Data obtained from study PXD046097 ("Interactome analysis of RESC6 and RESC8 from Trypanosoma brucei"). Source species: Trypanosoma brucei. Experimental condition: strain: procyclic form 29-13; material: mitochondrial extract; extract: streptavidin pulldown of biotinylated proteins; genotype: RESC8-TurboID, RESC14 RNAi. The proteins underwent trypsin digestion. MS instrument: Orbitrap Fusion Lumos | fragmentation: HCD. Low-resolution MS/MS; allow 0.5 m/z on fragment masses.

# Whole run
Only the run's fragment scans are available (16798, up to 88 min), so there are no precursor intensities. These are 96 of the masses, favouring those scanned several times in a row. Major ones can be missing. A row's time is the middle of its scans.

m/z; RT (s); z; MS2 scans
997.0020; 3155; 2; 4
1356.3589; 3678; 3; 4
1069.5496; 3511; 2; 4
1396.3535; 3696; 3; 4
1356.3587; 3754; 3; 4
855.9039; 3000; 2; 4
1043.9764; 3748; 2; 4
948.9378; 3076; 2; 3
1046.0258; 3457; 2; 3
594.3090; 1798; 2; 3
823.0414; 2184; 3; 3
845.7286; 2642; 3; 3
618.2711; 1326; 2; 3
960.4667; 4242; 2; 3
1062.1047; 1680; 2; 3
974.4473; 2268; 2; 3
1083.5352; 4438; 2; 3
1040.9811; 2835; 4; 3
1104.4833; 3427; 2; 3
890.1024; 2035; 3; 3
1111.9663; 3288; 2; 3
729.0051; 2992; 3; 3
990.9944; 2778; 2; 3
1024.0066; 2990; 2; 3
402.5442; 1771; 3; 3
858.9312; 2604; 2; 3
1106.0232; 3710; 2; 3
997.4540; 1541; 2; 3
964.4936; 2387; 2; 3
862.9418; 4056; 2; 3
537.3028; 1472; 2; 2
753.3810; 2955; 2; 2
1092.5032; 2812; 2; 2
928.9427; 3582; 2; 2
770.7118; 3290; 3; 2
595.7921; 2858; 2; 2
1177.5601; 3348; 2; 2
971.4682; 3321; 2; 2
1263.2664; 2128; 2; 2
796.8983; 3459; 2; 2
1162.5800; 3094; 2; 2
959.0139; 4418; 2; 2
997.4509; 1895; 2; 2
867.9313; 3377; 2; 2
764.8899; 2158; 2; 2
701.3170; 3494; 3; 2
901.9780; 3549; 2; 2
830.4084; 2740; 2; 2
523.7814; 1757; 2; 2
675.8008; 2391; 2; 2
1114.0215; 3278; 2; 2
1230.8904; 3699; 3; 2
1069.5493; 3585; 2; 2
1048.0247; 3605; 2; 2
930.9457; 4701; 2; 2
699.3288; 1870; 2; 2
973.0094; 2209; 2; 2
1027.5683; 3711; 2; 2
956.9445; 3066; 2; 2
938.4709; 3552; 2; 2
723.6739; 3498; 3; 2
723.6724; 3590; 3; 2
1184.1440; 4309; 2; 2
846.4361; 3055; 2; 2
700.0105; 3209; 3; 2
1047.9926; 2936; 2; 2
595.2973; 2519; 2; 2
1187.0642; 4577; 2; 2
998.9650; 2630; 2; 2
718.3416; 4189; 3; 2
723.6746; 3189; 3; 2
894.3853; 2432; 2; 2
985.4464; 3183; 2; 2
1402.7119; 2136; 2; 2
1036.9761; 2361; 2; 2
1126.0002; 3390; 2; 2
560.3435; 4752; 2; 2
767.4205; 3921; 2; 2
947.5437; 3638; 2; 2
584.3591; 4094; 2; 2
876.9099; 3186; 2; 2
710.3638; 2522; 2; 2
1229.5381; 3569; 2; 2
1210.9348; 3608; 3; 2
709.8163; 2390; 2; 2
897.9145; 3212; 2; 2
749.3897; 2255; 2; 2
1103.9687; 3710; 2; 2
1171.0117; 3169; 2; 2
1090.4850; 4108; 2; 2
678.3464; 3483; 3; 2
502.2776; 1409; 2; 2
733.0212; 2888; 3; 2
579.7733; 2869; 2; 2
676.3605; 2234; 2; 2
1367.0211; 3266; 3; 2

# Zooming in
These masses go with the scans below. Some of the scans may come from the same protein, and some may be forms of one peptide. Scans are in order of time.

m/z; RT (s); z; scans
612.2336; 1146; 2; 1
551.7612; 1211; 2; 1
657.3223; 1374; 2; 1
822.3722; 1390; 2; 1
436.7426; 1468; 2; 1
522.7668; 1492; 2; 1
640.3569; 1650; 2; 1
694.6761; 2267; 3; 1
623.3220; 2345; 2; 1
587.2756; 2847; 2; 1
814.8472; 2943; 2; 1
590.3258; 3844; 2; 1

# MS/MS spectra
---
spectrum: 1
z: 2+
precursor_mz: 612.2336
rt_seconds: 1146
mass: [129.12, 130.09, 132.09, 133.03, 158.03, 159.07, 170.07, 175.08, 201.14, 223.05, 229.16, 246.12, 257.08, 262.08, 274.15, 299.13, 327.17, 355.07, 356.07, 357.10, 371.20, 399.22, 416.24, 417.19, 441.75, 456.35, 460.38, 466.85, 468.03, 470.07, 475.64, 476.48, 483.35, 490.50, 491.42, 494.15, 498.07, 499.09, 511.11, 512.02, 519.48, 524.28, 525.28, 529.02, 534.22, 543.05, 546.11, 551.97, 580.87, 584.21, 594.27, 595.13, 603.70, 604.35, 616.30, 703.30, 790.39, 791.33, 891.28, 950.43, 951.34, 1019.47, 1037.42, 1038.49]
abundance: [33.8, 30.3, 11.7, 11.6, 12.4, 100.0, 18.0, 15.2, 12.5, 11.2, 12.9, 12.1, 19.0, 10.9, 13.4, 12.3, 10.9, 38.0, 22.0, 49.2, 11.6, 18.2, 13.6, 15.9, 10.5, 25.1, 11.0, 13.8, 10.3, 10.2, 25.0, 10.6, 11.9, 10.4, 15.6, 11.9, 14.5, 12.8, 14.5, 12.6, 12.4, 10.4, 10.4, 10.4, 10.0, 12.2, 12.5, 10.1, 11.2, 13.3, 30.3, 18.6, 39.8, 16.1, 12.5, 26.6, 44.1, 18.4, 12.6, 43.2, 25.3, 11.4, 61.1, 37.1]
Best candidate: WSC(cam)SSC(cam)GHDK (confidence 99%)
Protein: RanBP2-type domain-containing protein (Tb10.70.1120, Q38B22)
Ion assignments: 1037.42 y9, 790.39 y7, 950.43 y8, 603.70 prec-H2O(2+), 1038.49 y9 13C, 129.12 y1-H2O, 703.30 y6, 951.34 y8 13C, 456.35 y4, 791.33 y7 13C, 399.22 y3, 416.24 b3-H2O, 274.15 b2, 616.30 y5, 519.48 y9(2+), 246.12 a2, 262.08 y2

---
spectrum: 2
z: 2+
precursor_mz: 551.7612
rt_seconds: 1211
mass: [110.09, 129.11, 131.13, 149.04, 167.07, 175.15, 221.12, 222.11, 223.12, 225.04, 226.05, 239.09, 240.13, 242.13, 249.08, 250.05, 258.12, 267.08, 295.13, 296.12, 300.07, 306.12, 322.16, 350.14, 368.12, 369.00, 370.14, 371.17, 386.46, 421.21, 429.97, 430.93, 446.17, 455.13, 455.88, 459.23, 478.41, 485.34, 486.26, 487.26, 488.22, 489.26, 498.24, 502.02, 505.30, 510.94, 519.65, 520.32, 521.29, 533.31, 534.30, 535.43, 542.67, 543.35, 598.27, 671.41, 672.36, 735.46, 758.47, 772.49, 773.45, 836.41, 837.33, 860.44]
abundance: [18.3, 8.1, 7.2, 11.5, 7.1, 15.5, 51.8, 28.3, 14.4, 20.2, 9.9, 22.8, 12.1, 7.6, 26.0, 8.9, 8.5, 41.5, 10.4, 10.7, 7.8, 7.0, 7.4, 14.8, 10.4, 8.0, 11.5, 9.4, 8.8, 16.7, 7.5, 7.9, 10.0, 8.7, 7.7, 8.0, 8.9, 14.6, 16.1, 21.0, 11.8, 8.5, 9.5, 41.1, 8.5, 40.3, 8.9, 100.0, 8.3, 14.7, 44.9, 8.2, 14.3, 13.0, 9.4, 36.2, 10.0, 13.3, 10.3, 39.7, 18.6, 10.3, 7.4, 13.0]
Best candidate: EHTHLYM(ox)R (confidence 99%)
Protein: Mitochondrial processing peptidase, beta subunit, putative (Tb05.28F8.230, Q57W51)
Ion assignments: 267.08 b2, 249.08 b2-H2O, 239.09 a2, 487.26 b4-H2O or y7(2+), 110.09 Imm-H, 175.15 y1, 350.14 b3-H2O, 485.34 y3, 542.67 prec-H2O(2+), 735.46 y5, 368.12 b3, 836.41 y6, 598.27 y4, 505.30 b4, 300.07 y4(2+), 322.16 y2

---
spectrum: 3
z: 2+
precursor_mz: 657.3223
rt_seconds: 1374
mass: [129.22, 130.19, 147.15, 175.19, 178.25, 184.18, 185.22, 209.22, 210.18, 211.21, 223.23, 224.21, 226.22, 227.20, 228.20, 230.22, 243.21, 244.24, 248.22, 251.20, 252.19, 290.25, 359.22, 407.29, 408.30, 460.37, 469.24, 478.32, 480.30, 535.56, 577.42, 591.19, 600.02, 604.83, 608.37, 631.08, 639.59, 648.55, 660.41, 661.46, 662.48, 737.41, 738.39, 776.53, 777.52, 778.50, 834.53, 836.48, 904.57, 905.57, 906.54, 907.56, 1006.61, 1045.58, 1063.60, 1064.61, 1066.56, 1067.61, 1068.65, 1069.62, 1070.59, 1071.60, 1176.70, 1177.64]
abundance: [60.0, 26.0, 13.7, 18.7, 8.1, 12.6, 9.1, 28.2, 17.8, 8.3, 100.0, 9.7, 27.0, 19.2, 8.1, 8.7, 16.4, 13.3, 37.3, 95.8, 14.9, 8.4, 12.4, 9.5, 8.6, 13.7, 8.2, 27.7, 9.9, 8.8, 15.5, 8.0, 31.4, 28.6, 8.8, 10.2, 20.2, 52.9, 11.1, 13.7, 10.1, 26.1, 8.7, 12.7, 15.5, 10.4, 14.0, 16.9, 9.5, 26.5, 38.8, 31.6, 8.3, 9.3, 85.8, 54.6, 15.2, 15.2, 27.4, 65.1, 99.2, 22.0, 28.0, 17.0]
Best candidate: HLGGDGAEVTETK (confidence 99%)
Protein: RanBP2-type domain-containing protein (Tb10.70.1120, Q38B22)
Ion assignments: 223.23 a2, 251.20 b2, 1063.60 y11, 129.22 y1-H2O, 1064.61 y11 13C, 648.55 prec-H2O(2+), 248.22 y2, 1176.70 y12, 478.32 y4, 737.41 b8, 1177.64 y12 13C, 836.48 b9, 777.52 y7, 577.42 y5, 1066.56 b11, 834.53 y8, 147.15 y1, 359.22 y3-H2O, 480.30 b5, 1045.58 y11-H2O, 608.37 b7, 738.39 b8 13C, 230.22 y2-H2O, 290.25 b3-H2O, 1006.61 y10

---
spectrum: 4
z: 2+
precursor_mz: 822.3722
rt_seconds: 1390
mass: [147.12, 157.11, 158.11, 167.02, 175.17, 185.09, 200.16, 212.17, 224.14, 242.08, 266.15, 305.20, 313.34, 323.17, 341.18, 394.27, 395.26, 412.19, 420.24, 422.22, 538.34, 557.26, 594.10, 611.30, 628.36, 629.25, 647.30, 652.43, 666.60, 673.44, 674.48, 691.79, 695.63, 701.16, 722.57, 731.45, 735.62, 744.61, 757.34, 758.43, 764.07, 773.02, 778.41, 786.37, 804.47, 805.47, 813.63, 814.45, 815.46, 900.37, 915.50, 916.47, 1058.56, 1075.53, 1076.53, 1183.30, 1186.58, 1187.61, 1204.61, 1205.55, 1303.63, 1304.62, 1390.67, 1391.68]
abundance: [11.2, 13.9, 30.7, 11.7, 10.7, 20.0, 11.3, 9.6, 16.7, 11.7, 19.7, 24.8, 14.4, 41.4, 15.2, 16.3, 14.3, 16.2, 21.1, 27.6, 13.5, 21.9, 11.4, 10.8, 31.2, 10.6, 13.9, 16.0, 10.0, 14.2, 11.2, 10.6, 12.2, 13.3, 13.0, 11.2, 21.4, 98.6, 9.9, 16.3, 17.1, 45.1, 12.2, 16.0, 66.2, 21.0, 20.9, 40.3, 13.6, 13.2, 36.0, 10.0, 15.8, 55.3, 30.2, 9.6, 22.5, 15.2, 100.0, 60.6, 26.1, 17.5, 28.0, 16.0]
Best candidate: VGPSVEC(cam)TGEAHDGTK (confidence 99%)
Protein: RanBP2-type domain-containing protein (Tb10.70.1120, Q38B22)
Ion assignments: 1204.61 y11, 744.61 y14(2+), 1205.55 y11 13C, 1075.53 y10, 773.02 y15(2+), 323.17 b4-H2O, 814.45 y8, 915.50 y9, 628.36 y6, 1076.53 y10 13C, 1390.67 y13, 422.22 b5-H2O, 1303.63 y12, 305.20 y3, 1186.58 y11-H2O, 557.26 y5, 420.24 y4, 813.63 prec-H2O(2+), 1304.62 y12 13C, 1391.68 y13 13C, 652.43 y12(2+), 341.18 b4, 1187.61 y11-H2O 13C, 313.34 a4, 157.11 b2, 815.46 y8 13C, 538.34 y10(2+), 147.12 y1, 611.30 y6-NH3, 629.25 y6 13C, 916.47 y9 13C, 757.34 y7

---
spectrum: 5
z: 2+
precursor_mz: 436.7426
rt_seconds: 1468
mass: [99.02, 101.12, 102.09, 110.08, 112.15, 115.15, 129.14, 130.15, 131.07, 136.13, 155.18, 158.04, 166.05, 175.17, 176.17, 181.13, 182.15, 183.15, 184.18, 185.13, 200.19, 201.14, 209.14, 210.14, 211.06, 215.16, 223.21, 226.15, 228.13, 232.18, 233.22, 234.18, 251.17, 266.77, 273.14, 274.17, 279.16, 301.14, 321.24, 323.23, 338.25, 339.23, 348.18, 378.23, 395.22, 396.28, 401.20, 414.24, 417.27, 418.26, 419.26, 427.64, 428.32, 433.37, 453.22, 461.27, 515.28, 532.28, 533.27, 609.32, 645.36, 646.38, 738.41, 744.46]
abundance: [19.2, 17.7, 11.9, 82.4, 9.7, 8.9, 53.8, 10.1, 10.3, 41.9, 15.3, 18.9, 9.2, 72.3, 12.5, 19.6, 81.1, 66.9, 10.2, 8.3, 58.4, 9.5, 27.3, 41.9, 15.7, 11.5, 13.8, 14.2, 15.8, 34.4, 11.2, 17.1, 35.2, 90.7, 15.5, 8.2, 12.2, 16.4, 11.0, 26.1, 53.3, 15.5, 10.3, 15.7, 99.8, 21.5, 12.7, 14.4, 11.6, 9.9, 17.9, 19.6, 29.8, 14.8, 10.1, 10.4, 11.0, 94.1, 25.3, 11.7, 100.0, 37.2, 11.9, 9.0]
Best candidate: QVLHYGR (confidence 99%)
Protein: Mitochondrial processing peptidase, beta subunit, putative (Tb05.28F8.230, Q57W51)
Ion assignments: 645.36 y5, 395.22 y3, 532.28 y4, 266.77 y4(2+), 110.08 Imm-H, 175.17 y1, 200.19 a2, 136.13 Imm-Y, 210.14 b2-H2O, 646.38 y5 13C, 232.18 y2, 323.23 b3-H2O, 533.27 y4 13C, 396.28 y3 13C, 101.12 a1, 228.13 b2, 378.23 y3-NH3, 215.16 y2-NH3, 515.28 y4-NH3, 461.27 b4-NH3, 744.46 y6

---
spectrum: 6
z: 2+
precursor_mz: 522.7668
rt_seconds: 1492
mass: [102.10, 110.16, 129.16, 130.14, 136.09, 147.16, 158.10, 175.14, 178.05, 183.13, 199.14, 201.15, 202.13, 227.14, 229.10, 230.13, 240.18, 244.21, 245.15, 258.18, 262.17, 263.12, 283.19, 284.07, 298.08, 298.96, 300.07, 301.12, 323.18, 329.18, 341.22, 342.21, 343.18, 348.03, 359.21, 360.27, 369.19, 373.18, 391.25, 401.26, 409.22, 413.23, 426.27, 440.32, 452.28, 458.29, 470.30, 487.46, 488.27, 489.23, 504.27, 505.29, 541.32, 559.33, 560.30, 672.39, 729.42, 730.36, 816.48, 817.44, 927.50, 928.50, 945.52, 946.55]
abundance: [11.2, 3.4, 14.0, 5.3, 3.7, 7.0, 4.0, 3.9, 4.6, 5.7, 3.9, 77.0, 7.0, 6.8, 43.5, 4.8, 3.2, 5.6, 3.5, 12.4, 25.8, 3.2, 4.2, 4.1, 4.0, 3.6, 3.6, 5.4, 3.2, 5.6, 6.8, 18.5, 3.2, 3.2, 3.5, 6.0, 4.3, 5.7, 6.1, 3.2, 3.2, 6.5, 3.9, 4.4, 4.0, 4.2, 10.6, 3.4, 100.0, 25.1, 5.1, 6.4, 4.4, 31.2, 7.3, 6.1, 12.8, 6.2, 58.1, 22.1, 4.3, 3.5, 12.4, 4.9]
Best candidate: VESGLAPEDK (confidence 99%)
Protein: RanBP2-type domain-containing protein (Tb10.70.1120, Q38B22)
Ion assignments: 488.27 y4, 201.15 a2, 816.48 y8, 229.10 b2, 559.33 y5, 262.17 y2, 489.23 y4 13C, 817.44 y8 13C, 129.16 y1-H2O, 729.42 y7, 945.52 y9, 470.30 y4-H2O, 560.30 y5 13C, 147.16 y1, 730.36 y7 13C, 672.39 y6, 391.25 y3, 244.21 y2-H2O, 946.55 y9 13C, 541.32 y5-H2O, 927.50 y9-H2O, 458.29 a5

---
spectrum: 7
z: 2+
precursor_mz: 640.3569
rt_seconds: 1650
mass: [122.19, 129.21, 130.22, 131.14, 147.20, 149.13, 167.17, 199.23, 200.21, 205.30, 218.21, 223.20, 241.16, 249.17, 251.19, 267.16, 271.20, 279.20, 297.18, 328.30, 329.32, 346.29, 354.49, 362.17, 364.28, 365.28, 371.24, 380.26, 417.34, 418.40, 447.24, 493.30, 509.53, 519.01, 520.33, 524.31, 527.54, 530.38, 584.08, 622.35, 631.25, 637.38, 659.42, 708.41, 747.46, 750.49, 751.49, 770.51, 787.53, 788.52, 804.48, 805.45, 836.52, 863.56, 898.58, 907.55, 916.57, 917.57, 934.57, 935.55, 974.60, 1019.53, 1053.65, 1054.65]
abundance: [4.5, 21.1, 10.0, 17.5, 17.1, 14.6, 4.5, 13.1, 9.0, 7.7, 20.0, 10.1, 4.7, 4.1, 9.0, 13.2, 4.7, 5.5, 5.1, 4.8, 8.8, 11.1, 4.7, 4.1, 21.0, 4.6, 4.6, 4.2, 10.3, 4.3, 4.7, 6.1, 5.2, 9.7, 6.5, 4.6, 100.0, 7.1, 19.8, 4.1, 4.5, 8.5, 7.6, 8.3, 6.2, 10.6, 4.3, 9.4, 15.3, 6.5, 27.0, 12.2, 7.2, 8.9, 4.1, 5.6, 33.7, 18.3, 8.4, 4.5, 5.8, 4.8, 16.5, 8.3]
Best candidate: ILHEQELAQAK (confidence 99%)
Protein: Mitochondrial processing peptidase, beta subunit, putative (Tb05.28F8.230, Q57W51)
Ion assignments: 527.54 y9(2+), 916.57 y8, 129.21 y1-H2O, 364.28 b3, 218.21 y2, 584.08 y10(2+), 147.20 y1, 1053.65 y9, 787.53 y7, 199.23 a2, 346.29 y3 or b3-H2O, 750.49 b6, 417.34 y4, 770.51 y7-NH3, 863.56 b7, 329.32 y3-NH3, 934.57 b8, 1054.65 y9 13C, 659.42 y6, 530.38 y5, 788.52 y7 13C, 493.30 b4, 328.30 y3-H2O, 365.28 b3 13C, 935.55 b8 13C, 751.49 b6 13C, 898.58 y8-H2O

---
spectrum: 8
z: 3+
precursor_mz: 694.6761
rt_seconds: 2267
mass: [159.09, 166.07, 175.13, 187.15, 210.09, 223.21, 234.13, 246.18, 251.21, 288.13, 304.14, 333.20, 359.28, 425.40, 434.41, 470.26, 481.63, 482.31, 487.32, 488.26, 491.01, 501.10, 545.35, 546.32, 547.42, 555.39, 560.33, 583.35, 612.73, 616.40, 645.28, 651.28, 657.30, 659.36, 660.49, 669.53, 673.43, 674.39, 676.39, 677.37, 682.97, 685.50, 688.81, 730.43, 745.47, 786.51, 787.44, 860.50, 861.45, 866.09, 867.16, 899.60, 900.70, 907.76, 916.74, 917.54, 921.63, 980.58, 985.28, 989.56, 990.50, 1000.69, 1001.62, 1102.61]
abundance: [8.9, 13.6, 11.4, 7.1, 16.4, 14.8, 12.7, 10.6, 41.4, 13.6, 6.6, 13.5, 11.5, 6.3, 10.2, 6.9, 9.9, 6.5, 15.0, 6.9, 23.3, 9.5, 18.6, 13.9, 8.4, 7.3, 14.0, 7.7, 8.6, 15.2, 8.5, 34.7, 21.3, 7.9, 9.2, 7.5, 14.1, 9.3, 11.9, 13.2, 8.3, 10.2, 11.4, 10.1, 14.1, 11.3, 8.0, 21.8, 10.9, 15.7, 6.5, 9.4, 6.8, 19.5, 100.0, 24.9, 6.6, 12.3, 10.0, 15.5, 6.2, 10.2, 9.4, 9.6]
Best candidate: LHTLRDEDLEDEEQLAR (confidence 99%)
Protein: RanBP2-type domain-containing protein (Tb10.70.1120, Q38B22)
Ion assignments: 916.74 y15(2+), 251.21 b2, 651.28 y16-H2O(3+), 491.01 b8(2+), 860.50 y7, 866.09 y14(2+), 989.56 y8, 616.40 y5, 487.32 y4, 223.21 a2, 745.47 y6, 980.58 b8, 359.28 y3, 175.13 y1, 688.81 prec-H2O(3+), 861.45 y7 13C, 246.18 y2, 985.28 y16(2+), 1102.61 y9, 660.49 b11-H2O(2+), 669.53 b11(2+), 470.26 y4-NH3, 990.50 y8 13C

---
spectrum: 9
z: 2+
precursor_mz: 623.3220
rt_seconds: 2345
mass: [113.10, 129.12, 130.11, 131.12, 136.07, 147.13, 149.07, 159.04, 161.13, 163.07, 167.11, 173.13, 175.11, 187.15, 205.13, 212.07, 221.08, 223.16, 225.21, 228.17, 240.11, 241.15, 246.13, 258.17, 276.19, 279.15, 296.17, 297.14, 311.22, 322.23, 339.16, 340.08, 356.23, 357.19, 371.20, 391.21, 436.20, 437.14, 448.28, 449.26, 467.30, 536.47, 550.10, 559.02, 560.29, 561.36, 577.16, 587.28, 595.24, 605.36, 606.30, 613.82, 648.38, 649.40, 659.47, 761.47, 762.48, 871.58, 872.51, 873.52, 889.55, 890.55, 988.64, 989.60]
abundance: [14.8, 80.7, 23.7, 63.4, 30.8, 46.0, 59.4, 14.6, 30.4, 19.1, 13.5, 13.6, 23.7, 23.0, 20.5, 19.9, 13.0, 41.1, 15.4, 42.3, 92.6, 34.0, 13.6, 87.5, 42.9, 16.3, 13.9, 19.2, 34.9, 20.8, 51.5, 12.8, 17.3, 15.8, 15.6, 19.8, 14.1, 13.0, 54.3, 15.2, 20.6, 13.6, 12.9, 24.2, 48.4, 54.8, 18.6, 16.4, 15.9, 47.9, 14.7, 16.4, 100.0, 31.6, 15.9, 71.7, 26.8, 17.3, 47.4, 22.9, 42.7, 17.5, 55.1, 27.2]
Best candidate: EQVQLSLGDEK (confidence 99%)
Protein: RanBP2-type domain-containing protein (Tb10.70.1120, Q38B22)
Ion assignments: 648.38 y6, 240.11 b2-H2O, 258.17 b2, 129.12 y1-H2O, 761.47 y7, 988.64 y9, 561.36 y5, 448.28 y4, 339.16 b3-H2O, 147.13 y1, 276.19 y2, 889.55 y8, 649.40 y6 13C, 989.60 y9 13C, 762.48 y7 13C, 559.02 y10(2+), 467.30 b4-H2O, 391.21 y3, 890.55 y8 13C, 357.19 b3, 449.26 y4 13C

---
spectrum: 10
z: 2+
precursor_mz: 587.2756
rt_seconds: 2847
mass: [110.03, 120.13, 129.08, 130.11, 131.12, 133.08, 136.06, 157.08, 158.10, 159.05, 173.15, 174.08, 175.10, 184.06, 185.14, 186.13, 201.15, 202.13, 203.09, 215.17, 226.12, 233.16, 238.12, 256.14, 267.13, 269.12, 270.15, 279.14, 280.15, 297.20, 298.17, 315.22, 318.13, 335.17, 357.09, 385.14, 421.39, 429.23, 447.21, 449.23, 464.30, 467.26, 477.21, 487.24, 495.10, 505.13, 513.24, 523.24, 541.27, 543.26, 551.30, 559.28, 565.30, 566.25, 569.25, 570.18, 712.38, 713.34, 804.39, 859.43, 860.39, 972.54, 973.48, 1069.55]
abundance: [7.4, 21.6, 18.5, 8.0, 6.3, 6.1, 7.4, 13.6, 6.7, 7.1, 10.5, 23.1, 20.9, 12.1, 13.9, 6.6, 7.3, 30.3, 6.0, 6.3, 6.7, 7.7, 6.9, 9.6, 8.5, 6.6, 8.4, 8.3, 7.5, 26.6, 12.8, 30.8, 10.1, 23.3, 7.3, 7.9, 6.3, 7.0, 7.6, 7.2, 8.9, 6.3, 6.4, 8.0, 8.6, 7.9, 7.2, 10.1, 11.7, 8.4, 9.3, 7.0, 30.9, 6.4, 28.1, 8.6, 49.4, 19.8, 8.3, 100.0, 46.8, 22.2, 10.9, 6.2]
Best candidate: NSIFFTEC(cam)R (confidence 99%)
Protein: RanBP2-type domain-containing protein (Tb10.70.1120, Q38B22)
Ion assignments: 859.43 y6, 712.38 y5, 860.39 y6 13C, 565.30 y4, 315.22 b3, 202.13 b2, 297.20 b3-H2O, 335.17 y2, 174.08 a2, 972.54 y7, 120.13 Imm-F, 713.34 y5 13C, 185.14 b2-NH3, 157.08 y1-H2O, 184.06 b2-H2O, 973.48 y7 13C, 318.13 y2-NH3, 464.30 y3, 447.21 y3-NH3, 566.25 y4 13C

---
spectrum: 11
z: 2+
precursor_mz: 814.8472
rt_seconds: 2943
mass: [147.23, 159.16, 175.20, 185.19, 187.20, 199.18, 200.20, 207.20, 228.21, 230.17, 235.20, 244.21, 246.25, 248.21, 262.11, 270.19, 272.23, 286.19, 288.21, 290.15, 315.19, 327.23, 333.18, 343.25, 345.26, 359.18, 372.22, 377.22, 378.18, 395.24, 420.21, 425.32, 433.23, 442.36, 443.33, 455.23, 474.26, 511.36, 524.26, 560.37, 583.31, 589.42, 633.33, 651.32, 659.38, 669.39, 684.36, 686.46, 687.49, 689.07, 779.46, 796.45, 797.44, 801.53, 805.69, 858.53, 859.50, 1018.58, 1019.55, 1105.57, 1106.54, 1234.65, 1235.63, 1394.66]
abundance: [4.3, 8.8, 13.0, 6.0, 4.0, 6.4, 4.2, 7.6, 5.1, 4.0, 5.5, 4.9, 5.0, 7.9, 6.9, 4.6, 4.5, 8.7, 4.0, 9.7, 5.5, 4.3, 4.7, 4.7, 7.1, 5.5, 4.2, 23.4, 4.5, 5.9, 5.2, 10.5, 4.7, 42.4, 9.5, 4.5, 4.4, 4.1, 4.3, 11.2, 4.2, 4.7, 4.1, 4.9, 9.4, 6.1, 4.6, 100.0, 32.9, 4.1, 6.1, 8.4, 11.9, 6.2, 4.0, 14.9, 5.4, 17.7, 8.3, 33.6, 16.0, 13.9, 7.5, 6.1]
Best candidate: FSC(cam)ESC(cam)GDPFPGIR (confidence 99%)
Protein: RanBP2-type domain-containing protein (Tb10.70.1120, Q38B22)
Ion assignments: 686.46 y6, 442.36 y4, 1105.57 y10, 687.49 y6 13C, 377.22 b3-H2O, 1018.58 y9, 1106.54 y10 13C, 858.53 y8, 1234.65 y11, 175.20 y1, 425.32 y4-NH3, 443.33 y4 13C, 1019.55 y9 13C, 207.20 a2, 1235.63 y11 13C, 345.26 y3, 801.53 y7, 669.39 y6-NH3, 1394.66 y12, 395.24 b3, 235.20 b2, 859.50 y8 13C, 589.42 y5, 270.19 y2-H2O, 327.23 y3-H2O, 524.26 b4, 583.31 a5, 288.21 y2

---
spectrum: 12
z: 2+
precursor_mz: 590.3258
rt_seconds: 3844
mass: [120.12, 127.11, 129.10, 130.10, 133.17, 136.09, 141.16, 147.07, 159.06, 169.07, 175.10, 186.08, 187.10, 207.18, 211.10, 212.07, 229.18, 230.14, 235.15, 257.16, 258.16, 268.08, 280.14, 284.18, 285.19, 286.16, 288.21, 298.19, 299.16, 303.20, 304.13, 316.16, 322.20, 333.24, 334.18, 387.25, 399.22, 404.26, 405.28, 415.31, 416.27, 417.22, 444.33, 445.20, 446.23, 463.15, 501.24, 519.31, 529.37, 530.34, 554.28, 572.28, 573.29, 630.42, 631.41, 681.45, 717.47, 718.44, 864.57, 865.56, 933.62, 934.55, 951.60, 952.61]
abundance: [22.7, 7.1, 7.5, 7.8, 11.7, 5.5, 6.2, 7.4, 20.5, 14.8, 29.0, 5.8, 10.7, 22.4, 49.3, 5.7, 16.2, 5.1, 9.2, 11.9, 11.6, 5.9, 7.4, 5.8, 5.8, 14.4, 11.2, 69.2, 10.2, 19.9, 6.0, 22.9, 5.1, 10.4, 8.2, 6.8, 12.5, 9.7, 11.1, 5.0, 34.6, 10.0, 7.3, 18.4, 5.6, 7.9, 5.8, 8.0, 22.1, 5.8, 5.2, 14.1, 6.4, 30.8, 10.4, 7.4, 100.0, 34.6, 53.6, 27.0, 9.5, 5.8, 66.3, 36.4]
Best candidate: (ac)-SVSFSTLIQR (confidence 99%)
Protein: Mitochondrial processing peptidase, beta subunit, putative (Tb05.28F8.230, Q57W51)
Ion assignments: 717.47 y6, 298.19 b3-H2O, 951.60 y8, 864.57 y7, 211.10 b2-H2O, 952.61 y8 13C, 718.44 y6 13C, 416.27 y3, 630.42 y5, 175.10 y1, 865.56 y7 13C, 316.16 b3, 120.12 Imm-F, 529.37 y4, 303.20 y2, 445.20 b4-H2O, 229.18 b2, 286.16 y2-NH3, 399.22 y3-NH3, 288.21 a3, 631.41 y5 13C, 417.22 y3 13C, 933.62 y8-H2O, 463.15 b4, 130.10 b1, 530.34 y4 13C, 285.19 y2-H2O

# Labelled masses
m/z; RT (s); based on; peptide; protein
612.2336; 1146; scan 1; WSC(cam)SSC(cam)GHDK; RanBP2-type domain-containing protein (Q38B22)
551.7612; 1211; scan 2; EHTHLYM(ox)R; Tb05.28F8.230
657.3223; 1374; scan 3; HLGGDGAEVTETK; RanBP2-type domain-containing protein (Q38B22)
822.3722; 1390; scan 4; VGPSVEC(cam)TGEAHDGTK; RanBP2-type domain-containing protein (Q38B22)
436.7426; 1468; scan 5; QVLHYGR; Tb05.28F8.230
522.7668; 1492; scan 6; VESGLAPEDK; RanBP2-type domain-containing protein (Q38B22)
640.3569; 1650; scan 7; ILHEQELAQAK; Tb05.28F8.230
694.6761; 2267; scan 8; LHTLRDEDLEDEEQLAR; RanBP2-type domain-containing protein (Q38B22)
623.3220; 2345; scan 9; EQVQLSLGDEK; RanBP2-type domain-containing protein (Q38B22)
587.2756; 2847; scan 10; NSIFFTEC(cam)R; RanBP2-type domain-containing protein (Q38B22)
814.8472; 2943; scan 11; FSC(cam)ESC(cam)GDPFPGIR; RanBP2-type domain-containing protein (Q38B22)
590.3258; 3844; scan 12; (ac)-SVSFSTLIQR; Tb05.28F8.230

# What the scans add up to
- Scans 1, 3, 4, 6, 8, 9, 10 and 11: 8 peptides of RanBP2-type domain-containing protein (Tb10.70.1120, Q38B22). These scans cover residues 27-43, 216-229, 258-276, 327-336, 373-388, 399-409 and 511-523 of its 1003 residues.
- Scans 2, 5, 7 and 12: 4 peptides of Mitochondrial processing peptidase, beta subunit, putative (Tb05.28F8.230, Q57W51). These scans cover residues 2-11, 114-121, 391-401 and 425-431 of its 489 residues.